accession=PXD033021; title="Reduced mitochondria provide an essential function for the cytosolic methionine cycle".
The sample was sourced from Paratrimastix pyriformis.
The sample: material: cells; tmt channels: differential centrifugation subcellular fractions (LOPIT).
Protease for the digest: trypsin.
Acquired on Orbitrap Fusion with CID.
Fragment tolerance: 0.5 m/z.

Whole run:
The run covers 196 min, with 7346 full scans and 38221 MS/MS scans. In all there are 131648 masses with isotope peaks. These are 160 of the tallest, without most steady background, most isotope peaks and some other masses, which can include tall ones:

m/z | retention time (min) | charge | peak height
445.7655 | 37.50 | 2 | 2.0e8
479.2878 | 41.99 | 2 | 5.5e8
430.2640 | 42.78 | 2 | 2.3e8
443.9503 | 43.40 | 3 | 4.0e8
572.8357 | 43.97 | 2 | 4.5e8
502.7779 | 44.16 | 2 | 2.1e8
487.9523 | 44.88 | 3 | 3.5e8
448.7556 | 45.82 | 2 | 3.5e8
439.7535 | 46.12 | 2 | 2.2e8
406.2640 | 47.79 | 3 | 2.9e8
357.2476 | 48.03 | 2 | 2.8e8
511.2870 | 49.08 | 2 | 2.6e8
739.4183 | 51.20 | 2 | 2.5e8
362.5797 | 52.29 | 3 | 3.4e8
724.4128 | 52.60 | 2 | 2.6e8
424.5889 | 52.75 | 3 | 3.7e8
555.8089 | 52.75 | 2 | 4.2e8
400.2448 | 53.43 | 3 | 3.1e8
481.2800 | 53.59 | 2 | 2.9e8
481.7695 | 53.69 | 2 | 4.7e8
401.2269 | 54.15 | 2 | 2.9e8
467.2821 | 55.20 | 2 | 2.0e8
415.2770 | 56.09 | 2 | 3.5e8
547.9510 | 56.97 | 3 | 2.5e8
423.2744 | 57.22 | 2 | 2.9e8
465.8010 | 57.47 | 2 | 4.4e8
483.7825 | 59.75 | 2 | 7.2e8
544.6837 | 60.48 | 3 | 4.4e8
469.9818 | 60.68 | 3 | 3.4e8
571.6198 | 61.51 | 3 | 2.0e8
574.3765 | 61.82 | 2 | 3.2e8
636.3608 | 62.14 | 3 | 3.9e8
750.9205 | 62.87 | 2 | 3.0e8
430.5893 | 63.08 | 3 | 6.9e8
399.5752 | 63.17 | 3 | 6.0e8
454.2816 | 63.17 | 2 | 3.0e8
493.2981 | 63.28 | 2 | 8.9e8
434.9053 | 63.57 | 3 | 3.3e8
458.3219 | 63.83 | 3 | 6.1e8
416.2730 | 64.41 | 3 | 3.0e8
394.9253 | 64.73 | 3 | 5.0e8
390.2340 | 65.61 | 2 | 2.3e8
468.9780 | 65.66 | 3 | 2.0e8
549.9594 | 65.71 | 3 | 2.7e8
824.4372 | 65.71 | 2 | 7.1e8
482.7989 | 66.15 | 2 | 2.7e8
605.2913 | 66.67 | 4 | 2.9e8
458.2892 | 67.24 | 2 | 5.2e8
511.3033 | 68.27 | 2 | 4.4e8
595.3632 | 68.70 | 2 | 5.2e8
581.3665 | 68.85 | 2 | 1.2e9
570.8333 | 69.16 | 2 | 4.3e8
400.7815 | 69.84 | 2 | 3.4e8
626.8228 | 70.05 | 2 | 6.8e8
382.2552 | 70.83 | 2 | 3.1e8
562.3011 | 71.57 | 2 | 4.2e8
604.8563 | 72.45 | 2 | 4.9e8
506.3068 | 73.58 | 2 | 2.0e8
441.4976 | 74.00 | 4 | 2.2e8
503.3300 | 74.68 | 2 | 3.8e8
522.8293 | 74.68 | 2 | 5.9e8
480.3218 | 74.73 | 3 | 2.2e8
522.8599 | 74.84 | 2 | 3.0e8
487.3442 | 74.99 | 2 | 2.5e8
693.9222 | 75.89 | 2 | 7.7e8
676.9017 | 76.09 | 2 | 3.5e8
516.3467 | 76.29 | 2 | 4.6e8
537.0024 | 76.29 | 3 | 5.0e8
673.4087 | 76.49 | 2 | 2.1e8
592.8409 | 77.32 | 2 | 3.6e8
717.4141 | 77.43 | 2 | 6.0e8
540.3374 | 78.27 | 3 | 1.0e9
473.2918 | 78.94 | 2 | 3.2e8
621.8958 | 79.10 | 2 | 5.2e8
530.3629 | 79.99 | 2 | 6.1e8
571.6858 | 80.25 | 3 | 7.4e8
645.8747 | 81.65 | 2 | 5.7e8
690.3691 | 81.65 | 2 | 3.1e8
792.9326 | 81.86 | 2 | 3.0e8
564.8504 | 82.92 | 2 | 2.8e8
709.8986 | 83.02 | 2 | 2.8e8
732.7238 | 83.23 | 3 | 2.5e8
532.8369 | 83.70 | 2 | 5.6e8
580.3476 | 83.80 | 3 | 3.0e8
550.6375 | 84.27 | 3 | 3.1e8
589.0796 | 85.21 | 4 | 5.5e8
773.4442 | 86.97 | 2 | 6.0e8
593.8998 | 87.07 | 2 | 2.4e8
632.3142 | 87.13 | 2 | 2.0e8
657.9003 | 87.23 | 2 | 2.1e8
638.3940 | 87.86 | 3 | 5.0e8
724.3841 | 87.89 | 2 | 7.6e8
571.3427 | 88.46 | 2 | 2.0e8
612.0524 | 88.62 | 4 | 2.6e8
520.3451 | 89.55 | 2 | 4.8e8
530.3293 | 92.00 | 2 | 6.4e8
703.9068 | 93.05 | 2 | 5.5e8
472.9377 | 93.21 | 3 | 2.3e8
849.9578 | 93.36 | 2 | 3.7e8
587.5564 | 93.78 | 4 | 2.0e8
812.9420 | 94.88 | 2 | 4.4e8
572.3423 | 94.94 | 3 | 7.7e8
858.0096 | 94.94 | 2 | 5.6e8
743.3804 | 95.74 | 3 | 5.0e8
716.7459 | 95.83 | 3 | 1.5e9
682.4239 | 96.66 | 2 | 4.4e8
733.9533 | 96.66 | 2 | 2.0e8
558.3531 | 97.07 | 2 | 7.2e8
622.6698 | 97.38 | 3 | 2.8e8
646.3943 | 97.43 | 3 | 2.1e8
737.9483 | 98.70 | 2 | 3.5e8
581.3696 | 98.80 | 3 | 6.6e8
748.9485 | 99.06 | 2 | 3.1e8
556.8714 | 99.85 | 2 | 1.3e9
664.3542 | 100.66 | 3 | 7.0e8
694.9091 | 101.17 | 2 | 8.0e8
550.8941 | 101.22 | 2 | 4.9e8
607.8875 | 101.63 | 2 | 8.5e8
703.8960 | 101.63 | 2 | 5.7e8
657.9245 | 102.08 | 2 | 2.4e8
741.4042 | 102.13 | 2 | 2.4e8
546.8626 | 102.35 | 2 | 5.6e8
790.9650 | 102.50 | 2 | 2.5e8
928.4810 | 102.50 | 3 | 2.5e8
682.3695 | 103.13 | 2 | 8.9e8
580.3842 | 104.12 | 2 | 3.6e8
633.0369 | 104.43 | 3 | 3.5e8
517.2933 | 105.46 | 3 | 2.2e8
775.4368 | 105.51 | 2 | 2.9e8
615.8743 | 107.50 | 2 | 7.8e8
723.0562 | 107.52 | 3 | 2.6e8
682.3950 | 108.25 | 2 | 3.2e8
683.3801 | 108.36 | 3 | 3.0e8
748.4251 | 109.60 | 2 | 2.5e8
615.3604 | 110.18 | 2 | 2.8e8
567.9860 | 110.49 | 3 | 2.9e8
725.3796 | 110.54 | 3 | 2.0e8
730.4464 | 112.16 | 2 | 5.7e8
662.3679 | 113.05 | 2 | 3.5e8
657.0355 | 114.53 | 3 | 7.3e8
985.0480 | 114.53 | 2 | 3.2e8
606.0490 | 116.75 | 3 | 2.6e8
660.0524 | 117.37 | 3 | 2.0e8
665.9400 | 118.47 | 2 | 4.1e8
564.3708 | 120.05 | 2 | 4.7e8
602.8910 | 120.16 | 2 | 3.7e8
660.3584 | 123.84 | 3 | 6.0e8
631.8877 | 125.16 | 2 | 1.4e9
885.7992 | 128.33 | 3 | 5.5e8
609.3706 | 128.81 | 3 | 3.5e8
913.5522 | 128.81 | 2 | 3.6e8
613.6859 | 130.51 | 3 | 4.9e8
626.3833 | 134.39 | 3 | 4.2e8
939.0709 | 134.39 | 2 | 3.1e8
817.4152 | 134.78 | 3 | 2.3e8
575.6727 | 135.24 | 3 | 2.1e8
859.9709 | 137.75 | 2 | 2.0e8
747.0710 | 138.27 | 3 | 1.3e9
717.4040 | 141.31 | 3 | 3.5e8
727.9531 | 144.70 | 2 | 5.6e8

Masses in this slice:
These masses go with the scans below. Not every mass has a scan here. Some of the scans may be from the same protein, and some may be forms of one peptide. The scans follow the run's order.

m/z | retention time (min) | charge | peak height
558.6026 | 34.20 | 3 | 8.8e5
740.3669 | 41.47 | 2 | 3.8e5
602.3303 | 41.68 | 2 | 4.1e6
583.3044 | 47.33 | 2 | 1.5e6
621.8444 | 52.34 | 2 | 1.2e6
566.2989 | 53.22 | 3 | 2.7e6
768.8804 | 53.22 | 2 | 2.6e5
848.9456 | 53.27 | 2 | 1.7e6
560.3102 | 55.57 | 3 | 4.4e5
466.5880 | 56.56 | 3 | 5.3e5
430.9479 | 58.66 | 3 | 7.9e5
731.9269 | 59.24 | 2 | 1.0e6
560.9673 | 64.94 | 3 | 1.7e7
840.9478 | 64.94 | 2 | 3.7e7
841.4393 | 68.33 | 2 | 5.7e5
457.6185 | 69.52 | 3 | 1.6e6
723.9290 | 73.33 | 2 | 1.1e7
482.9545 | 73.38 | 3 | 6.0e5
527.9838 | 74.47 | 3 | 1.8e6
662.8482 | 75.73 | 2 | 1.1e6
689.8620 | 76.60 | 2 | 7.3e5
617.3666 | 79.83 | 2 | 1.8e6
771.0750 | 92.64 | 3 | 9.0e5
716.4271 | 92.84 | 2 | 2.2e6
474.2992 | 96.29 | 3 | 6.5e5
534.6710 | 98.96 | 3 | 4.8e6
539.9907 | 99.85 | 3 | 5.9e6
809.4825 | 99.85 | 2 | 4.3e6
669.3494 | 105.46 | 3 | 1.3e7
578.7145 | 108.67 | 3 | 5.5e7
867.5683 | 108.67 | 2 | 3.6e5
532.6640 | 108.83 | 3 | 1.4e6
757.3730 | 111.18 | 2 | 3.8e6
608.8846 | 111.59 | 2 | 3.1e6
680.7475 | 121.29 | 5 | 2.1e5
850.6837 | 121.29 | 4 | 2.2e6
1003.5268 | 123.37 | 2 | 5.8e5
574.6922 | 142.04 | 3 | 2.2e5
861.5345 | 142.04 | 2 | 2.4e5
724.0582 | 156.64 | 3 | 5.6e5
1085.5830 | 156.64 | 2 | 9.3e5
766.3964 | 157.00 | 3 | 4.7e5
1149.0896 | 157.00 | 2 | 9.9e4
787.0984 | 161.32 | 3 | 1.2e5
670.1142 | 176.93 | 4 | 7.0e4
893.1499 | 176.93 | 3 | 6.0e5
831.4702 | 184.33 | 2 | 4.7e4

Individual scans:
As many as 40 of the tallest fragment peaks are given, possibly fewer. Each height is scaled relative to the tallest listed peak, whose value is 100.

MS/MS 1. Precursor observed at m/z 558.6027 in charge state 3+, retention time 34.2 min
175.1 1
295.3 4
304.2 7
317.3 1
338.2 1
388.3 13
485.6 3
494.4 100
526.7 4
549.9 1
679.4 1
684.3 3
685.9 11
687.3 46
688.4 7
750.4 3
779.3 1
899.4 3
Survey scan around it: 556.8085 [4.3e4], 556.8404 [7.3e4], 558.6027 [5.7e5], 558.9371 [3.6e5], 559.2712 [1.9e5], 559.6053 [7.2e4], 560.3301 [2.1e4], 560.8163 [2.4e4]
ID: [+229.1629]-SPSADPDADREER, near certain
Protein: Protein kinase domain-containing protein (PAPYR_9050, A0ABQ8UAX5)
What each peak is: y1+ (175.1), y2+ (304.2), y4++ (295.3), y6++ (388.3), y8++ (494.4), b1+ (317.3), b5+ (687.3), b7+ (899.4), b11++ (685.9), b12++ (750.4), b5+ isotope (688.4)

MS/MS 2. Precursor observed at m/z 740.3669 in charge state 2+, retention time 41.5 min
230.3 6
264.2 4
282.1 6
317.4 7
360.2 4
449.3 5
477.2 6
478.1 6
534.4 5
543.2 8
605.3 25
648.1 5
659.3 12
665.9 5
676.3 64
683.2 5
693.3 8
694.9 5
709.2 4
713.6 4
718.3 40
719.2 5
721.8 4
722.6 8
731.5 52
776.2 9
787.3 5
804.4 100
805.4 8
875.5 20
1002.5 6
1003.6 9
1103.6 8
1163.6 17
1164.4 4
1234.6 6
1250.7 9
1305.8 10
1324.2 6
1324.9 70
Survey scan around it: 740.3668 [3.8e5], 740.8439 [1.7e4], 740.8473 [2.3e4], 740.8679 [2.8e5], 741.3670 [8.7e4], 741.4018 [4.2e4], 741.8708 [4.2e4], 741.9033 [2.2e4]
ID: [+229.1629]-SC[+57.0215]QAQPTTMAR, near certain
Protein: Kappa-casein (CSN3, P02668, Bos taurus), a common contaminant
What each peak is: y8+ (875.5), y9+ (1003.6), y10+ (1163.6), b1+ (317.4), b2+ (477.2), b3+ (605.3), b7+ (1002.5), b8+ (1103.6), b9+ (1234.6), b10+ (1305.8), y3-NH3+ (360.2), a2+ (449.3), b4-NH3+ or y6-NH3+ (659.3), y6+ or b4+ (676.3), y7+ or b5+ (804.4), precursor-H2O++ (731.5)

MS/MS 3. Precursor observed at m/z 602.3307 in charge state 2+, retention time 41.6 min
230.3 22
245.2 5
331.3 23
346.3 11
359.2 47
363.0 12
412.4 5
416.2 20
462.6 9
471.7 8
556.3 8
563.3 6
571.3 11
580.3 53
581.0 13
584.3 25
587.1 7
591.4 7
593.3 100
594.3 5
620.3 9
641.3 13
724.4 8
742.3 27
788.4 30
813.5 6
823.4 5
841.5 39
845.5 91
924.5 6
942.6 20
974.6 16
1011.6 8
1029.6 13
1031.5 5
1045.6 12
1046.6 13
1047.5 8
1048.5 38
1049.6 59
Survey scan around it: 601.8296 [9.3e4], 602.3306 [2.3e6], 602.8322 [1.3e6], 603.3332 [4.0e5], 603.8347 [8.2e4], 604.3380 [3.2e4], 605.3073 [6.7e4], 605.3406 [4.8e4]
ID: [+229.1629]-EGPAGTVTSR, near certain
Protein: ATP-dependent rRNA helicase RRP3 (PAPYR_2533, A0ABQ8URX5)
What each peak is: y5+ (563.3), y6+ (620.3), y8+ (788.4), y9+ (845.5), b1+ (359.2), b2+ (416.2), b4+ (584.3), b5+ (641.3), b6+ (742.3), b7+ (841.5), b8+ (942.6), b9+ (1029.6), y2-NH3+ (245.2), b6-H2O+ (724.4), b7-H2O+ (823.4), b8-H2O+ (924.5), b9-H2O+ (1011.6), a1+ (331.3), a4+ (556.3), a7+ (813.5), y7++ or y3-NH3+ (346.3), precursor-H2O++ (593.3)

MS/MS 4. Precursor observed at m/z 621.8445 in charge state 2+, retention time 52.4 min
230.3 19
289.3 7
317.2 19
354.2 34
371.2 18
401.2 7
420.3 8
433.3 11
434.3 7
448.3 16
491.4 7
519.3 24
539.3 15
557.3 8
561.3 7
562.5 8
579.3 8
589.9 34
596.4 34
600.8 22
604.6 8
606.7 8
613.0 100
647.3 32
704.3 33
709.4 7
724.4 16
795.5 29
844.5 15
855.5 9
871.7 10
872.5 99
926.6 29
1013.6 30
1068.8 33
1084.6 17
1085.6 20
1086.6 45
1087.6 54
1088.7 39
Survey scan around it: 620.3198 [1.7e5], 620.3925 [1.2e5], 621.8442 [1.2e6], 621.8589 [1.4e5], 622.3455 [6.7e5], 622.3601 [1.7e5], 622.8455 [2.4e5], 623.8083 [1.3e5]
ID: [+229.1629]-SMAQGPAPVR, near certain
Protein: Mannose-1-phosphate guanylyltransferase (PAPYR_3504, A0ABQ8URW0)
What each peak is: y3+ (371.2), y5+ (539.3), y6+ (596.4), y7+ (724.4), y8+ (795.5), y9+ (926.6), b1+ (317.2), b2+ (448.3), b3+ (519.3), b4+ (647.3), b5+ (704.3), b7+ (872.5), b9+ (1068.8), y3-NH3+ (354.2), y6-NH3+ (579.3), b7-NH3+ (855.5), a1+ (289.3), a2+ (420.3), a3+ (491.4), a7+ (844.5), precursor-H2O++ (613.0)

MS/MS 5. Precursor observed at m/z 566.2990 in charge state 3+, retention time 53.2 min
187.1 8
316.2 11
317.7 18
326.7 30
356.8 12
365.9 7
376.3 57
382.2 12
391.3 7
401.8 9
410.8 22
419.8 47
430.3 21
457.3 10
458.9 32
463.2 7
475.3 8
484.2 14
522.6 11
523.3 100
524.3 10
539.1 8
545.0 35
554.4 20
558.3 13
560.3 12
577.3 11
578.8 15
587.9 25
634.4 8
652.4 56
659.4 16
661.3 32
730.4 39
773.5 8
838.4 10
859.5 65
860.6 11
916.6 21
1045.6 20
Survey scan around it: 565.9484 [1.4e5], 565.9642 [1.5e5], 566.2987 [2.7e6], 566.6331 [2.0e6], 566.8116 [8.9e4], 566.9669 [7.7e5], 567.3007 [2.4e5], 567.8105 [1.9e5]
ID: [+229.1629]-QVTTAEGEEM[+15.9949]K[+229.1629], near certain
Protein: Rho-related protein racB (PAPYR_7074, A0ABQ8UFD9)
What each peak is: y1+ (376.3), y2+ (523.3), y3+ (652.4), y3++ (326.7), y4++ (391.3), y5+ (838.4), y5++ (419.8), y6++ (484.2), b2+ (457.3), b3+ (558.3), b4+ (659.4), b5+ (730.4), b5++ (365.9), b6+ (859.5), b6++ (430.3), b7+ (916.6), b7++ (458.9), b8+ (1045.6), b9++ (587.9), b10++ (661.3), y3-H2O+ (634.4), y5-H2O++ (410.8), y6-H2O++ (475.3), b5-H2O++ (356.8), b9-H2O++ (578.8), precursor-H2O+++ (560.3), y2+ isotope (524.3), b6+ isotope (860.6)

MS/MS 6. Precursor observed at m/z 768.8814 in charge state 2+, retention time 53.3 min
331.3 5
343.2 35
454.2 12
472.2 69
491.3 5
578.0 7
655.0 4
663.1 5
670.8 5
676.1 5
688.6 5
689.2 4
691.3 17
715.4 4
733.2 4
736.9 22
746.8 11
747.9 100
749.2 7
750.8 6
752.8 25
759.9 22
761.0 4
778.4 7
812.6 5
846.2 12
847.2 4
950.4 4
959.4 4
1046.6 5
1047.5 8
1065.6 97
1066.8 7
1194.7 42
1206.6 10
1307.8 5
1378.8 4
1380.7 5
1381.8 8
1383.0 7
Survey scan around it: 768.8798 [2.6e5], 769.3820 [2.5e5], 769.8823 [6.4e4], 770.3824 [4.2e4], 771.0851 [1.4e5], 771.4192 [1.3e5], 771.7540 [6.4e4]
ID: [+229.1629]-TC[+57.0215]SISATDEPAR, near certain
Protein: Protein kinase domain-containing protein (PAPYR_653, A0ABQ8UUW5)
What each peak is: y3+ (343.2), y4+ (472.2), y8+ (846.2), y9+ (959.4), y10+ (1046.6), y11+ (1206.6), b1+ (331.3), b2+ (491.3), b4+ (691.3), b5+ (778.4), b7+ (950.4), b8+ (1065.6), b9+ (1194.7), y4-H2O+ (454.2), b8-H2O+ (1047.5), precursor-H2O++ (759.9), y8+ isotope (847.2), b8+ isotope (1066.8)

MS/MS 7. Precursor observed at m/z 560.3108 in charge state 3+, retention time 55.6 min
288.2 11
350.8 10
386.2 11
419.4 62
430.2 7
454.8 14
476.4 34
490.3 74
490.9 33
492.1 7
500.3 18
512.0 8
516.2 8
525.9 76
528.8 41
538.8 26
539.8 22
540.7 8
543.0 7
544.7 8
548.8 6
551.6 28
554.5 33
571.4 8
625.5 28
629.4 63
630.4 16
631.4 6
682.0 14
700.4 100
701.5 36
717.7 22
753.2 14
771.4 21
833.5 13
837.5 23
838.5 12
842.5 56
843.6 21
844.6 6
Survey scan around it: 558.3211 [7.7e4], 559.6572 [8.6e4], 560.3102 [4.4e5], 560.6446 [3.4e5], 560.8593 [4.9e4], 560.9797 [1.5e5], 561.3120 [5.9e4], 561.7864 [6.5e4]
ID: [+229.1629]-AAQAEAAHAAQLAAR, near certain
Protein: ATP-dependent rRNA helicase RRP3 (PAPYR_2533, A0ABQ8URX5)
What each peak is: y4+ (430.2), y6+ (629.4), y7++ (350.8), y8+ (837.5), y8++ (419.4), y9++ (454.8), b3+ (500.3), b4+ (571.4), b6+ (771.4), b7+ (842.5), b9++ (525.9), b11++ (625.5), b12++ (682.0), b13++ (717.7), b14++ (753.2), y10++ or b8++ (490.3), y7+ or b5+ (700.4), precursor-H2O+++ (554.5), y6+ isotope (630.4), y8+ isotope (838.5), b7+ isotope (843.6)

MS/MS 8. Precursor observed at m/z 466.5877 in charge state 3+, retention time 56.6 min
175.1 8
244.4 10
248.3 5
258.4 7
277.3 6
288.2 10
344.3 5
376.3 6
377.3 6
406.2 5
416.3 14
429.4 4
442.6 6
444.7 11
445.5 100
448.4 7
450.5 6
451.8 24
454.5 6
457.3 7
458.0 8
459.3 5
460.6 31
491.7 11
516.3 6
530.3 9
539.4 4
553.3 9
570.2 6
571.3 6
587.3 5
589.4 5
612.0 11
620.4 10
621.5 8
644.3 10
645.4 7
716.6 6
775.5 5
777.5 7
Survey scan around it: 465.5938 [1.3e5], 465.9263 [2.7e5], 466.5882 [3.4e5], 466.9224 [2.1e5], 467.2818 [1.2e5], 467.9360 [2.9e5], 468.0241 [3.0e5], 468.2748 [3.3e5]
ID: [+229.1629]-GATWAEHLQR, near certain
Protein: Uncharacterized protein (PAPYR_3567, A0ABQ8UN03)
What each peak is: y1+ (175.1), y3+ (416.3), y4+ (553.3), y4++ (277.3), b3+ (459.3), b5+ (716.6), b7++ (491.7), precursor-H2O+++ (460.6)

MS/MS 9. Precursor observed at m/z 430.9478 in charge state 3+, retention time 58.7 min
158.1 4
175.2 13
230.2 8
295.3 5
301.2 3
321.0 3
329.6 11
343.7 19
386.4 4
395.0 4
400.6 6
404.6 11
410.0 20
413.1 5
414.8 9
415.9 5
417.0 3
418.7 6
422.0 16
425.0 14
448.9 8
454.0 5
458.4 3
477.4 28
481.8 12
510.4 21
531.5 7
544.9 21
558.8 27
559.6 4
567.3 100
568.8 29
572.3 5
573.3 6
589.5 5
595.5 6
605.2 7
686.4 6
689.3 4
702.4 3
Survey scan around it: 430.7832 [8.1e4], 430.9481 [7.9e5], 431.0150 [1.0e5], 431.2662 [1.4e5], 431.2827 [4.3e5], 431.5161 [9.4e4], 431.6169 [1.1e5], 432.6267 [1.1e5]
ID: [+229.1629]-VK[+229.1629]PLGYR, very likely
Protein: Thioredoxin domain-containing protein (PAPYR_6745, A0ABQ8UJ37)
What each peak is: y1+ (175.2), y5+ (605.2), y6++ (481.8), b2+ (686.4), b2++ (343.7), b4++ (448.9), b5++ (477.4), b6++ (558.8), y1-NH3+ (158.1), a1+ (301.2), precursor-H2O+++ (425.0)

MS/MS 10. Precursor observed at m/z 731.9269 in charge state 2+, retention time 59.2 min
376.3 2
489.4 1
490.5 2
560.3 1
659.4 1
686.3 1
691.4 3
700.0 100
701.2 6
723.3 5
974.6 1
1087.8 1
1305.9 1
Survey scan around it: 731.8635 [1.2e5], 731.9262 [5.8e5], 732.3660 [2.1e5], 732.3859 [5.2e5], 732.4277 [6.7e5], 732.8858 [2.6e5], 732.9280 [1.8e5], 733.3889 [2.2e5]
ID: [+229.1629]-M[+15.9949]GQQNVALK[+229.1629], very likely
Protein: Protein kinase domain-containing protein (PAPYR_9050, A0ABQ8UAX5)
What each peak is: y1+ (376.3), y2+ (489.4), b7+ (974.6)

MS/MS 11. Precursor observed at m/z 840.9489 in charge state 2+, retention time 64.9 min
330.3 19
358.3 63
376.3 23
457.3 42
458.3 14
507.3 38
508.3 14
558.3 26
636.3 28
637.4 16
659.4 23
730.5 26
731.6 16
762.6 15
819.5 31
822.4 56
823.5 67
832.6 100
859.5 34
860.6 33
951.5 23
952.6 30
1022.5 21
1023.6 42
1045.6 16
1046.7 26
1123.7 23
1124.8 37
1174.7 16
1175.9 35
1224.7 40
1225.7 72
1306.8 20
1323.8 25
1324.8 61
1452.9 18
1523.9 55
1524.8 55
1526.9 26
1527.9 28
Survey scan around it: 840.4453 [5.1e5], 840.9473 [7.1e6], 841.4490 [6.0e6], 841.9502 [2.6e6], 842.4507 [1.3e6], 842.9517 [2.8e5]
Compared with scan 5, the neutral mass is about 15.99 Da lighter. The peaks in common include scan 5's b2+, b3+, b4+, b5+, b6+, b8+ and y1+. Moved by the same mass: that scan's y2+ to 507.3, y3+ to 636.3, y5+ to 822.4.
ID: [+229.1629]-QVTTAEGEEMK[+229.1629], near certain
Protein: Rho-related protein racB (PAPYR_7074, A0ABQ8UFD9)
What each peak is: y1+ (376.3), y2+ (507.3), y3+ (636.3), y5+ (822.4), y6+ (951.5), y7+ (1022.5), y8+ (1123.7), y9+ (1224.7), y10+ (1323.8), b1+ (358.3), b2+ (457.3), b3+ (558.3), b4+ (659.4), b5+ (730.5), b6+ (859.5), b8+ (1045.6), b9+ (1174.7), a1+ (330.3), b2+ isotope (458.3), y2+ isotope (508.3)

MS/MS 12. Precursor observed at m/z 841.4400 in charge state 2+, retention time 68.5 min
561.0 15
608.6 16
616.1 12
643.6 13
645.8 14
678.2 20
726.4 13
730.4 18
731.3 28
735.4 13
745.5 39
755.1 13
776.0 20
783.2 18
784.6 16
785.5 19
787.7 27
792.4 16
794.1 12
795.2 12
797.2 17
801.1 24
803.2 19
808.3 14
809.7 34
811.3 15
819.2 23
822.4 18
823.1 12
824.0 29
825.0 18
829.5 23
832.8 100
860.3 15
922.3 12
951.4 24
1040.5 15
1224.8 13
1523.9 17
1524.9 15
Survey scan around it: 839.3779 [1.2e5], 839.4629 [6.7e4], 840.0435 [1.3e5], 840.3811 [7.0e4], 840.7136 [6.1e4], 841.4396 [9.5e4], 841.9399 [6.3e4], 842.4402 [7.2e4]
ID: [+229.1629]-Q[+0.9840]VTTAEGEEMK[+229.1629], long shot; alternatively [+229.1629]-TMLGGAQASM[+15.9949]RASR, long shot
Protein: Rho-related protein racB (PAPYR_7074, A0ABQ8UFD9), if the peptide is right
What each peak is, taking the likeliest candidate: y5+ (822.4), y6+ (951.4), b5+ (731.3), b6+ (860.3), precursor-H2O++ (832.8)

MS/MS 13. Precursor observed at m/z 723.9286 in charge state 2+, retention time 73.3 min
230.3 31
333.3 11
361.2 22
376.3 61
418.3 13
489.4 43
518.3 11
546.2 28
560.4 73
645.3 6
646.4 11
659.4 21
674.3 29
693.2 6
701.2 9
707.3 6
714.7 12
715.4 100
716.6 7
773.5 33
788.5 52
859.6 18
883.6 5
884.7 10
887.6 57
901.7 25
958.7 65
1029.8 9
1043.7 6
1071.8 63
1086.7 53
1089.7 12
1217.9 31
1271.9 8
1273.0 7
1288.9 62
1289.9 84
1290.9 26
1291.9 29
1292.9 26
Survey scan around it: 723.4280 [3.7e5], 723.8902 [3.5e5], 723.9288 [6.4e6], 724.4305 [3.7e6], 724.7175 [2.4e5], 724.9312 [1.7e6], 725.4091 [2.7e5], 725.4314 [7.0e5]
Against scan 10, the neutral mass is about 16.00 Da lighter. The peaks in common include that scan's y1+ and y2+. Shifted by that mass: that scan's b7+ to 958.7.
ID: [+229.1629]-MGQQNVALK[+229.1629], near certain
Protein: Protein kinase domain-containing protein (PAPYR_9050, A0ABQ8UAX5)
What each peak is: y1+ (376.3), y2+ (489.4), y3+ (560.4), y4+ (659.4), y5+ (773.5), y6+ (901.7), y7+ (1029.8), y8+ (1086.7), b1+ (361.2), b2+ (418.3), b3+ (546.2), b4+ (674.3), b5+ (788.5), b6+ (887.6), b7+ (958.7), b8+ (1071.8), y6-H2O+ (883.6), y6-NH3+ (884.7), a1+ (333.3), a3+ (518.3), a4+ (646.4), a8+ (1043.7), precursor-H2O++ (715.4)

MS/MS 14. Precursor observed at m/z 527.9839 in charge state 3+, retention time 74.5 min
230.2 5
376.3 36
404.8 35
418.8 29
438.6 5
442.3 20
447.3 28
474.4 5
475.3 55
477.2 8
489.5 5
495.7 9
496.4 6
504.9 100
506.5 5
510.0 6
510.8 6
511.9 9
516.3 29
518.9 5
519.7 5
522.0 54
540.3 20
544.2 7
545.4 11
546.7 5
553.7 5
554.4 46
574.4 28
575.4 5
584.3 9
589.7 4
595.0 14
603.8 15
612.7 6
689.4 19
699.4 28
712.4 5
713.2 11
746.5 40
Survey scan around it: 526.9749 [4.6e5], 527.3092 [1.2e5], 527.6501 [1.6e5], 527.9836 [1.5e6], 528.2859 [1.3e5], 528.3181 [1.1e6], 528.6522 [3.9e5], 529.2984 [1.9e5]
ID: [+229.1629]-LLQDHGDVVK[+229.1629], near certain
Protein: Dynein regulatory complex protein 10 (PAPYR_11157, A0ABQ8U687)
What each peak is: y1+ (376.3), y2+ (475.3), y3+ (574.4), y4+ (689.4), y5+ (746.5), y6++ (442.3), b3+ (584.3), b4+ (699.4), b5++ (418.8), b6++ (447.3), b7++ (504.9), b8++ (554.4), b9++ (603.8), b7-H2O++ (495.7), b8-H2O++ (545.4), b9-H2O++ (595.0), precursor-H2O+++ (522.0), y3+ isotope (575.4)

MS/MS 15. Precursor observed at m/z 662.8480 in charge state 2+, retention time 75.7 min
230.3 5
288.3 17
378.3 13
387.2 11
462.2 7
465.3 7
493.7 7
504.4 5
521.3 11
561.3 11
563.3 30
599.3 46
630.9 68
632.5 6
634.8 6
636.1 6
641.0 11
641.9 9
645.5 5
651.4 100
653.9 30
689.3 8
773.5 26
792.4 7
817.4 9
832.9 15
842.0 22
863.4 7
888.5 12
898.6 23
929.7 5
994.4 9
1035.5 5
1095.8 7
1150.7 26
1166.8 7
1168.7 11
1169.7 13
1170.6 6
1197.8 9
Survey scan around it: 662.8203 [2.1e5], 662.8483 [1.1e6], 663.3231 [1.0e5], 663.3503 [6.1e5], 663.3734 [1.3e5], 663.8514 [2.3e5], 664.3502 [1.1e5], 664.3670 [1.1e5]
ID: [+229.1629]-TMVQQAFDR, near certain
Protein: Mannose-1-phosphate guanylyltransferase (PAPYR_3504, A0ABQ8URW0)
What each peak is: y5+ (636.1), y7+ (863.4), y8+ (994.4), b2+ (462.2), b3+ (561.3), b4+ (689.3), b5+ (817.4), b6+ (888.5), b7+ (1035.5), b8+ (1150.7), precursor-H2O++ (653.9)

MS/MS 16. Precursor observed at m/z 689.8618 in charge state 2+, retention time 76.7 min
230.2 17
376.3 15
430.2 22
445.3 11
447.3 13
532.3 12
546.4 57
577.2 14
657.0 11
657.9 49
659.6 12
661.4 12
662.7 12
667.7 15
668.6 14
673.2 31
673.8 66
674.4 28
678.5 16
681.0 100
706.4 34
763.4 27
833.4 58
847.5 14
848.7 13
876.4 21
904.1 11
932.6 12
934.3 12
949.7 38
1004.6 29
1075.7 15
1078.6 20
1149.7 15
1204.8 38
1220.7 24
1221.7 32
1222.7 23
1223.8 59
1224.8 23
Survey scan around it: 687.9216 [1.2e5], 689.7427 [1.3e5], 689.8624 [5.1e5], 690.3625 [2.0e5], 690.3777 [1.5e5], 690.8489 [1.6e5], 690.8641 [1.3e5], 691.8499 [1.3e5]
ID: [+229.1629]-AEFEGLQAER, near certain
Protein: ATP-dependent rRNA helicase RRP3 (PAPYR_2533, A0ABQ8URX5)
What each peak is: y6+ (673.2), y8+ (949.7), y9+ (1078.6), b2+ (430.2), b3+ (577.2), b4+ (706.4), b5+ (763.4), b6+ (876.4), b7+ (1004.6), b8+ (1075.7), b9+ (1204.8), y8-NH3+ (932.6), a4+ (678.5), precursor-H2O++ (681.0)

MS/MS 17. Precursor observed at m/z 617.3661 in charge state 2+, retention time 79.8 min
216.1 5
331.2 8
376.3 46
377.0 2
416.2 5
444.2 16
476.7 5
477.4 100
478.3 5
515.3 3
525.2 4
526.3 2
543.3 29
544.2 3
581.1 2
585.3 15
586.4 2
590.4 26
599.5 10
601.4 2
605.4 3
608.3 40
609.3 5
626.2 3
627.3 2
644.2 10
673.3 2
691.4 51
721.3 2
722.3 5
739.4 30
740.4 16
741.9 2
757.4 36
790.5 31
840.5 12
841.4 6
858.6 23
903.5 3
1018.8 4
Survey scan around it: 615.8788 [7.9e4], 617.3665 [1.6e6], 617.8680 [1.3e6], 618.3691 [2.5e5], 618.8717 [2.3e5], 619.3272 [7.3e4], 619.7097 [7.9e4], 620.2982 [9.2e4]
ID: NTDIVTLTK[+229.1629], near certain
Protein: Thioredoxin domain-containing protein (PAPYR_6745, A0ABQ8UJ37)
What each peak is: y1+ (376.3), y2+ (477.4), y3+ (590.4), y4+ (691.4), y5+ (790.5), y6+ (903.5), y7+ (1018.8), b2+ (216.1), b3+ (331.2), b4+ (444.2), b5+ (543.3), b7+ (757.4), b8+ (858.6), b5-H2O+ (525.2), b6-H2O+ (626.2), b7-H2O+ (739.4), b8-H2O+ (840.5), a4+ (416.2), a5+ (515.3), precursor-H2O++ (608.3), y2+ isotope (478.3), b5+ isotope (544.2)

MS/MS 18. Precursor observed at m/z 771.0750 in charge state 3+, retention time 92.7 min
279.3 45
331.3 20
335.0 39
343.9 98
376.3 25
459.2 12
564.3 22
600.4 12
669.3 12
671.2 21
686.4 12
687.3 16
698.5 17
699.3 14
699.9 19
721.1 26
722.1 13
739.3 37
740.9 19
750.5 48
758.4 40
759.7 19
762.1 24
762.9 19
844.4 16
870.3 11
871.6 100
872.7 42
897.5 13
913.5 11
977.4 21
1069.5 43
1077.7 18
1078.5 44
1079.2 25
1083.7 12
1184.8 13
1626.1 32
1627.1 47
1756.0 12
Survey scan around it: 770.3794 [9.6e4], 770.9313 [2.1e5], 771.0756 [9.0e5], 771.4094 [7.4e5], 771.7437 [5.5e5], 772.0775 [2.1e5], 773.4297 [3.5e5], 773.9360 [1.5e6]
ID: [+229.1629]-EQLSALPSENVLDEPERR, near certain
Protein: Mannose-1-phosphate guanylyltransferase (PAPYR_3504, A0ABQ8URW0)
What each peak is: y2+ (331.3), y4++ (279.3), y5+ (686.4), y5++ (343.9), y9++ (564.3), y12++ (721.1), y16++ (913.5), y17++ (977.4), b3+ (600.4), b4+ (687.3), b5+ (758.4), b6+ (871.6), b9+ (1184.8), b13+ (1626.1), b17++ (1069.5), y7-NH3+ (897.5), a2+ (459.2), y5-NH3+ or b4-H2O+ (669.3), b6+ isotope (872.7)

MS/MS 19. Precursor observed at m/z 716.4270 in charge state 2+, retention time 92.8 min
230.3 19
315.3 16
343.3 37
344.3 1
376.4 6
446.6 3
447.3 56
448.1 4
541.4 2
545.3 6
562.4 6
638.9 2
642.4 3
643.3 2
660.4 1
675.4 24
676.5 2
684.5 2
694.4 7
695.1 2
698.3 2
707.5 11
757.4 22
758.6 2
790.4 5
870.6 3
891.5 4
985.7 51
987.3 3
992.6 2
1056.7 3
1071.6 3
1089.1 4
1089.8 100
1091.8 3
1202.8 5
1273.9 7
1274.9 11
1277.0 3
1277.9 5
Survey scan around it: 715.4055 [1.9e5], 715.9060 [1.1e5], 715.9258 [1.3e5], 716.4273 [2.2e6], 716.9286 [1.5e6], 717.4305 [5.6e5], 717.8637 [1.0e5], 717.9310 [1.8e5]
ID: [+229.1629]-LPTTDLDAK[+229.1629], near certain
Protein: Transmembrane protein 62 (PAPYR_12401, A0ABQ8U1Y3)
What each peak is: y1+ (376.4), y2+ (447.3), y3+ (562.4), y4+ (675.4), y5+ (790.4), y6+ (891.5), y6++ (446.6), y7+ (992.6), y8+ (1089.8), b1+ (343.3), b3+ (541.4), b4+ (642.4), b5+ (757.4), b6+ (870.6), b7+ (985.7), b8+ (1056.7), y8-H2O+ (1071.6), a1+ (315.3), precursor-H2O++ (707.5), y2+ isotope (448.1), y4+ isotope (676.5), b5+ isotope (758.6)

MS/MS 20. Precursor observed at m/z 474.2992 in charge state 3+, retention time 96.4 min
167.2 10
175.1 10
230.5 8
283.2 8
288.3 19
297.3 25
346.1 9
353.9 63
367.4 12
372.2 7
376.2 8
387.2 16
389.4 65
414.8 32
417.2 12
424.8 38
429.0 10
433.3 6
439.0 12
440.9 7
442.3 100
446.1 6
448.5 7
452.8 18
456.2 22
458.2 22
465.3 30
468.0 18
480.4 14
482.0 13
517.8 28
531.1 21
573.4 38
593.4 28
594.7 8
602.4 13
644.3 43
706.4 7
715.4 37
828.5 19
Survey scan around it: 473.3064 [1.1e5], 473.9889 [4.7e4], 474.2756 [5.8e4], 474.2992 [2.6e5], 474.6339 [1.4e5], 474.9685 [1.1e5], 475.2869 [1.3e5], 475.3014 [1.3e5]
ID: [+229.1629]-HILLAADAVLR, near certain
Protein: Uncharacterized protein (PAPYR_8373, A0ABQ8UEW4)
What each peak is: y1+ (175.1), y2+ (288.3), y3+ (387.2), y4+ (458.2), y5+ (573.4), y6+ (644.3), y7+ (715.4), y8+ (828.5), y8++ (414.8), b2+ (480.4), b3+ (593.4), b3++ (297.3), b4+ (706.4), b4++ (353.9), b5++ (389.4), b6++ (424.8), b8++ (517.8)

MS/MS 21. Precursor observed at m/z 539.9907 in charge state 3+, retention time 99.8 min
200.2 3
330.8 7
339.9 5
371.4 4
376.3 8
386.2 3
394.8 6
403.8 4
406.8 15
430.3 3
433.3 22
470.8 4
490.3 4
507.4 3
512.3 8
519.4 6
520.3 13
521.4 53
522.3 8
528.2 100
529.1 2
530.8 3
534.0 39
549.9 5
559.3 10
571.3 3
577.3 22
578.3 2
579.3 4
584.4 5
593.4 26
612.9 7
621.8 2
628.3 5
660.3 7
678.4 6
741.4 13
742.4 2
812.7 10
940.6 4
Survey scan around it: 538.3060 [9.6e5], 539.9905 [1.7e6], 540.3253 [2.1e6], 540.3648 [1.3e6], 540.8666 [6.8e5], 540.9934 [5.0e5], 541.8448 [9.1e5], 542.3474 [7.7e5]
ID: [+229.1629]-DIIGLAQTGSGK[+229.1629], near certain
Protein: ATP-dependent rRNA helicase RRP3 (PAPYR_2533, A0ABQ8URX5)
What each peak is: y1+ (376.3), y2+ (433.3), y3+ (520.3), y4+ (577.3), y5+ (678.4), y5++ (339.9), y6++ (403.8), b3+ (571.3), b5+ (741.4), b6++ (406.8), b7+ (940.6), b7++ (470.8), b8++ (521.4), b9++ (549.9), b10++ (593.4), b11++ (621.8), y4-H2O+ (559.3), y5-H2O+ (660.3), y6-H2O++ (394.8), b8-H2O++ (512.3), b10-H2O++ (584.4), b11-H2O++ (612.9), precursor-H2O+++ (534.0), y4+ isotope (578.3), b5+ isotope (742.4)

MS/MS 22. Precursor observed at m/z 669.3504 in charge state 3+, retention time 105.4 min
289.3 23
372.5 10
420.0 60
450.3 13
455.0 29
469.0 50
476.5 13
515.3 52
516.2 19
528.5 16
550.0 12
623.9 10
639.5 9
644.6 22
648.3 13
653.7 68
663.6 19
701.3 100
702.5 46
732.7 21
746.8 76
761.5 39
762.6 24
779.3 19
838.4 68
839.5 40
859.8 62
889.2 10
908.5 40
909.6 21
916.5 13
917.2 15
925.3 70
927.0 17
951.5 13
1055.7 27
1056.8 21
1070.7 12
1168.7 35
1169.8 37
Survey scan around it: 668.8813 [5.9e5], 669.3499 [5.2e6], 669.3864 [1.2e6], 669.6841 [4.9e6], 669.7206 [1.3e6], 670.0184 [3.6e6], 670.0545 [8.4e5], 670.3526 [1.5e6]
ID: [+229.1629]-GYPTIFFIHGEPENR, near certain
Protein: Thioredoxin domain-containing protein (PAPYR_6745, A0ABQ8UJ37)
What each peak is: y2+ (289.3), y4+ (515.3), y6+ (701.3), y7+ (838.4), y7++ (420.0), y8+ (951.5), y8++ (476.5), y9++ (550.0), y13++ (779.3), b2+ (450.3), b4+ (648.3), b5+ (761.5), b6+ (908.5), b6++ (455.0), b7+ (1055.7), b7++ (528.5), b8+ (1168.7), b9++ (653.7), b11++ (746.8), b13++ (859.8), b14++ (916.5), b9-H2O++ (644.6), precursor-H2O+++ (663.6), y4+ isotope (516.2), y6+ isotope (702.5), b5+ isotope (762.6), y7+ isotope (839.5), b6+ isotope (909.6), b7+ isotope (1056.8)

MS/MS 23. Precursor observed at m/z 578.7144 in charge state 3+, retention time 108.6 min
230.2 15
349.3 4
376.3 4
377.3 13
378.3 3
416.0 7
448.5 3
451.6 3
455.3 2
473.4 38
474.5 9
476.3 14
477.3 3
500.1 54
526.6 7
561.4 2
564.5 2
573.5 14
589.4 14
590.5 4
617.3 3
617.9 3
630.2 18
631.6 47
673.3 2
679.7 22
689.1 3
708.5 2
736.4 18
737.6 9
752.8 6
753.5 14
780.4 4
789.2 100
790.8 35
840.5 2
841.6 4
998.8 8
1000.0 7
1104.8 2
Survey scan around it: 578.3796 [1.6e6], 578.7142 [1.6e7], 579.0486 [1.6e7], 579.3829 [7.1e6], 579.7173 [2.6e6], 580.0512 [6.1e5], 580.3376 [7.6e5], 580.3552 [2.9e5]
ID: [+229.1629]-FVLFPAK[+229.1629]PK[+229.1629], near certain
Protein: Rho-related protein racB (PAPYR_7074, A0ABQ8UFD9)
What each peak is: y1+ (376.3), y2+ (473.4), y3++ (416.0), y4++ (451.6), y5+ (998.8), y5++ (500.1), y6++ (573.5), y7++ (630.2), y8++ (679.7), b1+ (377.3), b2+ (476.3), b3+ (589.4), b4+ (736.4), b7++ (631.6), y2-H2O+ (455.3), y6-H2O++ (564.5), a1+ (349.3), a3+ (561.4), b1+ isotope (378.3), y2+ isotope (474.5), b2+ isotope (477.3), b3+ isotope (590.5), b4+ isotope (737.6), y5+ isotope (1000.0)

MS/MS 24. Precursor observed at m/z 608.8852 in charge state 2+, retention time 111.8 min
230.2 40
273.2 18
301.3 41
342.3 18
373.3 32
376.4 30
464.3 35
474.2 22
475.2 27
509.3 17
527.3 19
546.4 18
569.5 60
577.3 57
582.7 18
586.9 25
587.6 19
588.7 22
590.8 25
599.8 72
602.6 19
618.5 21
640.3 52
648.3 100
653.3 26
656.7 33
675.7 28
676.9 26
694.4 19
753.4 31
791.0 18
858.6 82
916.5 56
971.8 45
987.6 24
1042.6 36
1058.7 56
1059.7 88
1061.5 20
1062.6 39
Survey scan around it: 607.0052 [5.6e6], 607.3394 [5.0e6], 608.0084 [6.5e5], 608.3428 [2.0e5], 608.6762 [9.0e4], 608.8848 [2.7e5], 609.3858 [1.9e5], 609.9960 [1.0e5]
ID: [+229.1629]-AYLAPLLAR, near certain
Protein: Phosphatidylinositol-glycan biosynthesis class S protein (PAPYR_8087, A0ABQ8UCV0)
What each peak is: y5+ (569.5), y6+ (640.3), y7+ (753.4), y8+ (916.5), b1+ (301.3), b2+ (464.3), b3+ (577.3), b4+ (648.3), b6+ (858.6), b7+ (971.8), b8+ (1042.6), y3-NH3+ (342.3), a1+ (273.2), precursor-H2O++ (599.8)

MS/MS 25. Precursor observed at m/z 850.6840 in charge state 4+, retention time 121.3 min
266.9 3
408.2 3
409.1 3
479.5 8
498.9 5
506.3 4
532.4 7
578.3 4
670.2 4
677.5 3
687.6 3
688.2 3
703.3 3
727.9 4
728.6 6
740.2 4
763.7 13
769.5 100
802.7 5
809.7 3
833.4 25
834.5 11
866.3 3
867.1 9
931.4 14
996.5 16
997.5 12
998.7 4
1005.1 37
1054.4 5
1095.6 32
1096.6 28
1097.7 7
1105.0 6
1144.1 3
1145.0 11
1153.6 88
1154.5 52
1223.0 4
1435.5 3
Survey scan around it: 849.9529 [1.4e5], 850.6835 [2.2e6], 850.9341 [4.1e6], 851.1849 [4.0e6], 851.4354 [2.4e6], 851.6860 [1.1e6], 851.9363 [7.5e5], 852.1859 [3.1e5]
ID: [+229.1629]-EFPTEYVPTVFENYTC[+57.0215]HVPVNDK[+229.1629]R, near certain
Protein: Rho-related protein racB (PAPYR_7074, A0ABQ8UFD9)
What each peak is: y2+ (532.4), y2++ (266.9), y6++ (479.5), y9++ (677.5), y10++ (727.9), y11++ (809.7), y12++ (866.3), y12+++ (578.3), y13++ (931.4), y14+++ (670.2), y15++ (1054.4), y15+++ (703.3), y16++ (1105.0), y17++ (1153.6), y17+++ (769.5), b2+ (506.3), b5+ (833.4), b6+ (996.5), b7+ (1095.6), y17-H2O++ (1144.1), b5+ isotope (834.5), b6+ isotope (997.5), b7+ isotope (1096.6)

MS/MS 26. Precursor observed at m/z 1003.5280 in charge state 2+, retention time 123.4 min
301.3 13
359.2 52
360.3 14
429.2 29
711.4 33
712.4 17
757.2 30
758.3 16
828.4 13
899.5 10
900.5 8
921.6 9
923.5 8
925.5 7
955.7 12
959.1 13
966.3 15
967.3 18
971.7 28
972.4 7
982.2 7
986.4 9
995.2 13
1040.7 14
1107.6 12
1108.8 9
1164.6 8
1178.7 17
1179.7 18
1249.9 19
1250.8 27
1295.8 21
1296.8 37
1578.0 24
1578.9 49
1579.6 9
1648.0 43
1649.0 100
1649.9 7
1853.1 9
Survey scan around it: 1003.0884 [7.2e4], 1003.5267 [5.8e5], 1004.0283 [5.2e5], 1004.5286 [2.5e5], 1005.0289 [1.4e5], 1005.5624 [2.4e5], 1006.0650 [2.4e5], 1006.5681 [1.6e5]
ID: [+229.1629]-AQPGQPLWAAPWDPSR, near certain
Protein: Transmembrane protein 62 (PAPYR_12401, A0ABQ8U1Y3)
What each peak is: y3+ (359.2), y6+ (757.2), y7+ (828.4), y8+ (899.5), y11+ (1295.8), y14+ (1578.0), b1+ (301.3), b2+ (429.2), b5+ (711.4), b7+ (921.6), b8+ (1107.6), b9+ (1178.7), b10+ (1249.9), b13+ (1648.0), y3+ isotope (360.3), b5+ isotope (712.4), y6+ isotope (758.3), b8+ isotope (1108.8)

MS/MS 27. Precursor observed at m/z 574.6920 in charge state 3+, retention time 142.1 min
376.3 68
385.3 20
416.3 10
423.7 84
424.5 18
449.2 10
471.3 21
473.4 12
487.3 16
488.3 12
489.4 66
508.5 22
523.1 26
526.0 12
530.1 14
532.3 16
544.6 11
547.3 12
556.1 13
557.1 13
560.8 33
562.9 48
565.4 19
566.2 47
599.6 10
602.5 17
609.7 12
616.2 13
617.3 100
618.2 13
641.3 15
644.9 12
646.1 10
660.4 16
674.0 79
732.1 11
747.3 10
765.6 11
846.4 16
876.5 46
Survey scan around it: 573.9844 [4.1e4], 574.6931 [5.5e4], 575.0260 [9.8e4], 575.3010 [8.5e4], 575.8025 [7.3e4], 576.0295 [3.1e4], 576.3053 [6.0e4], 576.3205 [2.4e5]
ID: [+229.1629]-AALYVEPFLIK[+229.1629], near certain
Protein: Uncharacterized protein (PAPYR_3567, A0ABQ8UN03)
What each peak is: y1+ (376.3), y2+ (489.4), y3+ (602.5), y5++ (423.7), b6+ (876.5), b7++ (487.3), b8++ (560.8), b9++ (617.3), b10++ (674.0)

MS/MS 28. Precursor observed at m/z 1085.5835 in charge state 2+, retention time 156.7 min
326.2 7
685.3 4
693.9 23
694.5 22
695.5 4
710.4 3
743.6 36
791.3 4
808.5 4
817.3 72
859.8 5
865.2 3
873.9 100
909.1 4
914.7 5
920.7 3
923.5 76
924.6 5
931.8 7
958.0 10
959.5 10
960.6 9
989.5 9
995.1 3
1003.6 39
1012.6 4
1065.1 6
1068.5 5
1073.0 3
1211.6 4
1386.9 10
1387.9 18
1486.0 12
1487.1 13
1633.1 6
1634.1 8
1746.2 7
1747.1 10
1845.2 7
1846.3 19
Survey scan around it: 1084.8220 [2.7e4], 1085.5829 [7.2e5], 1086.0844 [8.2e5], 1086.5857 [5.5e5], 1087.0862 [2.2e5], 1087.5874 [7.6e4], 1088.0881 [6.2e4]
ID: [+229.1629]-LRPLSYPNTDVFLVC[+57.0215]F, very likely
Protein: Rho-related protein racB (PAPYR_7074, A0ABQ8UFD9)
What each peak is: y2+ (326.2), y10+ (1211.6), b10+ (1386.9), b11+ (1486.0), b11++ (743.6), b12+ (1633.1), b12++ (817.3), b13+ (1746.2), b13++ (873.9), b14+ (1845.2), b14++ (923.5), a6+ (931.8), b11+ isotope (1487.1)

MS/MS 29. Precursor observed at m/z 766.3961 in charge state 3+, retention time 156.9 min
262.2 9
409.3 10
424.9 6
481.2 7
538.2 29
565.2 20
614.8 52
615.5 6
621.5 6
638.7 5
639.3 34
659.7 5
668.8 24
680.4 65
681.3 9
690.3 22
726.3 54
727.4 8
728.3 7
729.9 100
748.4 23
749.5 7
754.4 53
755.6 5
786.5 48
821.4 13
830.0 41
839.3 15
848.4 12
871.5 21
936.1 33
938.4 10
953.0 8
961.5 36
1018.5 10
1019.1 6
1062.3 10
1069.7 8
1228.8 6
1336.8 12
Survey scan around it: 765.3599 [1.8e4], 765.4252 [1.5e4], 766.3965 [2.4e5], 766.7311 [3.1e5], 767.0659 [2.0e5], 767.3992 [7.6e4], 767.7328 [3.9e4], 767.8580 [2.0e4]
ID: [+229.1629]-EM[+15.9949]GVDALPAVMVLSTEFSR, near certain
Protein: Thioredoxin domain-containing protein (PAPYR_6745, A0ABQ8UJ37)
What each peak is: y2+ (262.2), y3+ (409.3), y4+ (538.2), y5+ (639.3), y6+ (726.3), y7+ (839.3), y8+ (938.4), y9+ (1069.7), y12+ (1336.8), y12++ (668.8), b6+ (848.4), b6++ (424.9), b7+ (961.5), b7++ (481.2), b9++ (565.2), b10+ (1228.8), b10++ (614.8), b11++ (680.4), b12++ (729.9), b13++ (786.5), b14++ (830.0), b17++ (1018.5), b18++ (1062.3), y5-H2O+ (621.5), b15-H2O++ (871.5), b16-H2O++ (936.1), y6+ isotope (727.4)

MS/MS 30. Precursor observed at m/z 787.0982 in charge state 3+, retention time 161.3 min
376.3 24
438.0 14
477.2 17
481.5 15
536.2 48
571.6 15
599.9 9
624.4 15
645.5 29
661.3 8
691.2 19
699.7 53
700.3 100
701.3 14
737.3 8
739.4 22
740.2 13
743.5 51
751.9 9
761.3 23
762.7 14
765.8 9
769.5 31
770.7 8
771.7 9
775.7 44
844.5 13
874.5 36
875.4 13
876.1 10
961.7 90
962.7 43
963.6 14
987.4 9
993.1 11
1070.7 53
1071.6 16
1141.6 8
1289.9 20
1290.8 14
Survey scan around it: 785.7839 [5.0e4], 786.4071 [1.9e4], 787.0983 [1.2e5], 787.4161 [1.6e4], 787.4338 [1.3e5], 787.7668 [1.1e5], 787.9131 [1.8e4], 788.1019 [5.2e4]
ID: [+229.1629]-IFSIALSPC[+57.0215]APSFDFTK[+229.1629], near certain
Protein: Uncharacterized protein (PAPYR_3567, A0ABQ8UN03)
What each peak is: y1+ (376.3), y2+ (477.2), y3+ (624.4), y4+ (739.4), y7+ (1070.7), y7++ (536.2), y8+ (1141.6), y8++ (571.6), y10++ (700.3), y11++ (743.5), b6+ (874.5), b6++ (438.0), b7+ (961.7), b7++ (481.5), b10+ (1289.9), b10++ (645.5), b12++ (737.3), b6+ isotope (875.4), b7+ isotope (962.7), y7+ isotope (1071.6), b10+ isotope (1290.8)

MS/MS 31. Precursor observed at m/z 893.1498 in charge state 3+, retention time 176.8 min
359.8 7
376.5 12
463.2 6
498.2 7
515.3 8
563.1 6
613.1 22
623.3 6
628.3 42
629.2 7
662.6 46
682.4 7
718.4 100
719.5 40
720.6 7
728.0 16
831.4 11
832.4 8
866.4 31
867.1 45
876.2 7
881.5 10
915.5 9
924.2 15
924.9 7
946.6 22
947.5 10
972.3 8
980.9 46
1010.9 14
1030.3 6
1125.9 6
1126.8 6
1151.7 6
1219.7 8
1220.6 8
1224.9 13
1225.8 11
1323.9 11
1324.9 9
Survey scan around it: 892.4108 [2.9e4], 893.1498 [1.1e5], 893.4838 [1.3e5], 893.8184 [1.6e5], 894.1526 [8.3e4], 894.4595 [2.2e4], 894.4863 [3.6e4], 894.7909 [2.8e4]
ID: [+229.1629]-GLDIPWVDVVMNYDLPASSK[+229.1629], near certain
Protein: ATP-dependent rRNA helicase RRP3 (PAPYR_2533, A0ABQ8URX5)
What each peak is: y1+ (376.5), y2+ (463.2), y5+ (718.4), y5++ (359.8), y6+ (831.4), y7+ (946.6), b3+ (515.3), b4+ (628.3), b7+ (1010.9), b8+ (1125.9), b9+ (1224.9), b10+ (1323.9), b10++ (662.6), b13++ (866.4), b14++ (924.2), b15++ (980.9), b19++ (1151.7), b4+ isotope (629.2), y5+ isotope (719.5), y7+ isotope (947.5), b8+ isotope (1126.8), b9+ isotope (1225.8), b10+ isotope (1324.9)

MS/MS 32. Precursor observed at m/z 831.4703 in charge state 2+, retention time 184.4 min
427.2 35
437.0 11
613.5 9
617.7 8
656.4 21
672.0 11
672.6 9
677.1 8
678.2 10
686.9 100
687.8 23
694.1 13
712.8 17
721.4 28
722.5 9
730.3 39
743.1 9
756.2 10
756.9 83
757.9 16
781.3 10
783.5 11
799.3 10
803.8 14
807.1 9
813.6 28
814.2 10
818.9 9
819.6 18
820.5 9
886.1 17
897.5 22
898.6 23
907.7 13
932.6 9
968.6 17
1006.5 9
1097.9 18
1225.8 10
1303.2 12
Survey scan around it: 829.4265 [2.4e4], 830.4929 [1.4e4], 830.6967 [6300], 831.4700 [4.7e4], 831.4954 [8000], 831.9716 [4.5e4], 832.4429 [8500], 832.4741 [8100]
ID: [+229.1629]-ELALQIAEQFSAL, very likely
Protein: ATP-dependent rRNA helicase RRP3 (PAPYR_2533, A0ABQ8URX5)
What each peak is: y4+ (437.0), y9+ (1006.5), b4+ (656.4), b6+ (897.5), b7+ (968.6), b9+ (1225.8)

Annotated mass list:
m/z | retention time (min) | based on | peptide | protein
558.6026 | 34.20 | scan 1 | [+229.1629]-SPSADPDADREER | Protein kinase domain-containing protein (A0ABQ8UAX5)
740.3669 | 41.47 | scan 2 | [+229.1629]-SC[+57.0215]QAQPTTMAR | CSN3 of Bos taurus, a contaminant
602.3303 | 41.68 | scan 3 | [+229.1629]-EGPAGTVTSR | ATP-dependent rRNA helicase RRP3 (A0ABQ8URX5)
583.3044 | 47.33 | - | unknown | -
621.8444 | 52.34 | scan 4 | [+229.1629]-SMAQGPAPVR | Mannose-1-phosphate guanylyltransferase (A0ABQ8URW0)
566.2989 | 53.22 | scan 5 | [+229.1629]-QVTTAEGEEM[+15.9949]K[+229.1629] | Rho-related protein racB (A0ABQ8UFD9)
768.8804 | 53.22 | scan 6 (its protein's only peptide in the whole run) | [+229.1629]-TC[+57.0215]SISATDEPAR | Protein kinase domain-containing protein (A0ABQ8UUW5) (rests on one peptide)
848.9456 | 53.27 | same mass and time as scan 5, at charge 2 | [+229.1629]-QVTTAEGEEM[+15.9949]K[+229.1629] | Rho-related protein racB (A0ABQ8UFD9)
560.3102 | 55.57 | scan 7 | [+229.1629]-AAQAEAAHAAQLAAR | ATP-dependent rRNA helicase RRP3 (A0ABQ8URX5)
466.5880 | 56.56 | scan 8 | [+229.1629]-GATWAEHLQR | Uncharacterized protein (A0ABQ8UN03)
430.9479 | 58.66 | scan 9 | [+229.1629]-VK[+229.1629]PLGYR | Thioredoxin domain-containing protein (A0ABQ8UJ37)
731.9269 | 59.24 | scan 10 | [+229.1629]-M[+15.9949]GQQNVALK[+229.1629] | Protein kinase domain-containing protein (A0ABQ8UAX5)
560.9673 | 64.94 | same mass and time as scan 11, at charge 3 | [+229.1629]-QVTTAEGEEMK[+229.1629] | Rho-related protein racB (A0ABQ8UFD9)
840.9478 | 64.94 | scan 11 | [+229.1629]-QVTTAEGEEMK[+229.1629] | Rho-related protein racB (A0ABQ8UFD9)
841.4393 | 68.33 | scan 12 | [+229.1629]-Q[+0.9840]VTTAEGEEMK[+229.1629] (only a guess) | Rho-related protein racB (A0ABQ8UFD9), if the peptide is right
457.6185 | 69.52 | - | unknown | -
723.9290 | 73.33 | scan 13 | [+229.1629]-MGQQNVALK[+229.1629] | Protein kinase domain-containing protein (A0ABQ8UAX5)
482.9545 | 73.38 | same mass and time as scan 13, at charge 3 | [+229.1629]-MGQQNVALK[+229.1629] | Protein kinase domain-containing protein (A0ABQ8UAX5)
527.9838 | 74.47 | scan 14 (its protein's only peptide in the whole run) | [+229.1629]-LLQDHGDVVK[+229.1629] | Dynein regulatory complex protein 10 (A0ABQ8U687) (rests on one peptide)
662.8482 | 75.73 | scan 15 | [+229.1629]-TMVQQAFDR | Mannose-1-phosphate guanylyltransferase (A0ABQ8URW0)
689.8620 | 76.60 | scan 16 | [+229.1629]-AEFEGLQAER | ATP-dependent rRNA helicase RRP3 (A0ABQ8URX5)
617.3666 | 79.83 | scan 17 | NTDIVTLTK[+229.1629] | Thioredoxin domain-containing protein (A0ABQ8UJ37)
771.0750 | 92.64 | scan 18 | [+229.1629]-EQLSALPSENVLDEPERR | Mannose-1-phosphate guanylyltransferase (A0ABQ8URW0)
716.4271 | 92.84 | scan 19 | [+229.1629]-LPTTDLDAK[+229.1629] | Transmembrane protein 62 (A0ABQ8U1Y3)
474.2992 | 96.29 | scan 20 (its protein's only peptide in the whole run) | [+229.1629]-HILLAADAVLR | Uncharacterized protein (A0ABQ8UEW4) (rests on one peptide)
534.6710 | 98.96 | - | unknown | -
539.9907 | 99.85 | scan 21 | [+229.1629]-DIIGLAQTGSGK[+229.1629] | ATP-dependent rRNA helicase RRP3 (A0ABQ8URX5)
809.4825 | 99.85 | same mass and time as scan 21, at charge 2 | [+229.1629]-DIIGLAQTGSGK[+229.1629] | ATP-dependent rRNA helicase RRP3 (A0ABQ8URX5)
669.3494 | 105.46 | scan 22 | [+229.1629]-GYPTIFFIHGEPENR | Thioredoxin domain-containing protein (A0ABQ8UJ37)
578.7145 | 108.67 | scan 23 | [+229.1629]-FVLFPAK[+229.1629]PK[+229.1629] | Rho-related protein racB (A0ABQ8UFD9)
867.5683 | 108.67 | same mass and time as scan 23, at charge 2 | [+229.1629]-FVLFPAK[+229.1629]PK[+229.1629] | Rho-related protein racB (A0ABQ8UFD9)
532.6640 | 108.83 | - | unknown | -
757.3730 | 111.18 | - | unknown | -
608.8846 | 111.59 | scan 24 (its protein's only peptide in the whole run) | [+229.1629]-AYLAPLLAR | Phosphatidylinositol-glycan biosynthesis class S protein (A0ABQ8UCV0) (rests on one peptide)
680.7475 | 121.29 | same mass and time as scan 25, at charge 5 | [+229.1629]-EFPTEYVPTVFENYTC[+57.0215]HVPVNDK[+229.1629]R | Rho-related protein racB (A0ABQ8UFD9)
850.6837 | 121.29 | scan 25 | [+229.1629]-EFPTEYVPTVFENYTC[+57.0215]HVPVNDK[+229.1629]R | Rho-related protein racB (A0ABQ8UFD9)
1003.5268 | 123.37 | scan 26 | [+229.1629]-AQPGQPLWAAPWDPSR | Transmembrane protein 62 (A0ABQ8U1Y3)
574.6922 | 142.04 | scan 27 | [+229.1629]-AALYVEPFLIK[+229.1629] | Uncharacterized protein (A0ABQ8UN03)
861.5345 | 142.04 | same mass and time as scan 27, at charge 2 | [+229.1629]-AALYVEPFLIK[+229.1629] | Uncharacterized protein (A0ABQ8UN03)
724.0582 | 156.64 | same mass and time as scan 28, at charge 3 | [+229.1629]-LRPLSYPNTDVFLVC[+57.0215]F | Rho-related protein racB (A0ABQ8UFD9)
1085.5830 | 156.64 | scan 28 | [+229.1629]-LRPLSYPNTDVFLVC[+57.0215]F | Rho-related protein racB (A0ABQ8UFD9)
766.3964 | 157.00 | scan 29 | [+229.1629]-EM[+15.9949]GVDALPAVMVLSTEFSR | Thioredoxin domain-containing protein (A0ABQ8UJ37)
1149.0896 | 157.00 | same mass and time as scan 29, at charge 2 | [+229.1629]-EM[+15.9949]GVDALPAVMVLSTEFSR | Thioredoxin domain-containing protein (A0ABQ8UJ37)
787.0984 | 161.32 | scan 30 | [+229.1629]-IFSIALSPC[+57.0215]APSFDFTK[+229.1629] | Uncharacterized protein (A0ABQ8UN03)
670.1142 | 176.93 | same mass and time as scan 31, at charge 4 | [+229.1629]-GLDIPWVDVVMNYDLPASSK[+229.1629] | ATP-dependent rRNA helicase RRP3 (A0ABQ8URX5)
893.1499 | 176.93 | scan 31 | [+229.1629]-GLDIPWVDVVMNYDLPASSK[+229.1629] | ATP-dependent rRNA helicase RRP3 (A0ABQ8URX5)
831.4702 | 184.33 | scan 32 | [+229.1629]-ELALQIAEQFSAL | ATP-dependent rRNA helicase RRP3 (A0ABQ8URX5)

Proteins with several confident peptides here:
- Scans 1, 10 and 13: 2 peptides of Protein kinase domain-containing protein (PAPYR_9050, A0ABQ8UAX5). These scans cover residues 130-138 and 209-221 of its 499 residues.
- Scans 3, 7, 16, 21, 31 and 32: 6 peptides of ATP-dependent rRNA helicase RRP3 (PAPYR_2533, A0ABQ8URX5). These scans cover residues 65-76, 108-120, 401-420, 501-510, 2606-2620 and 2677-2686 of its 2872 residues.
- Scans 4, 15 and 18: 3 peptides of Mannose-1-phosphate guanylyltransferase (PAPYR_3504, A0ABQ8URW0). These scans cover residues 35-43, 92-109 and 315-324 of its 482 residues.
- Scans 5, 11, 23, 25 and 28: 4 peptides of Rho-related protein racB (PAPYR_7074, A0ABQ8UFD9). These scans cover residues 30-53, 70-85, 126-136 and 166-174 of its 181 residues. Scan 12 may belong here too.
- Scans 8, 27 and 30: 3 peptides of Uncharacterized protein (PAPYR_3567, A0ABQ8UN03). These scans cover residues 1376-1392, 1462-1472 and 1672-1681 of its 2129 residues.
- Scans 9, 17, 22 and 29: 4 peptides of Thioredoxin domain-containing protein (PAPYR_6745, A0ABQ8UJ37). These scans cover residues 29-37, 75-81, 101-115 and 200-218 of its 421 residues.
- Scans 19 and 26: 2 peptides of Transmembrane protein 62 (PAPYR_12401, A0ABQ8U1Y3). These scans cover residues 468-483 and 573-581 of its 825 residues.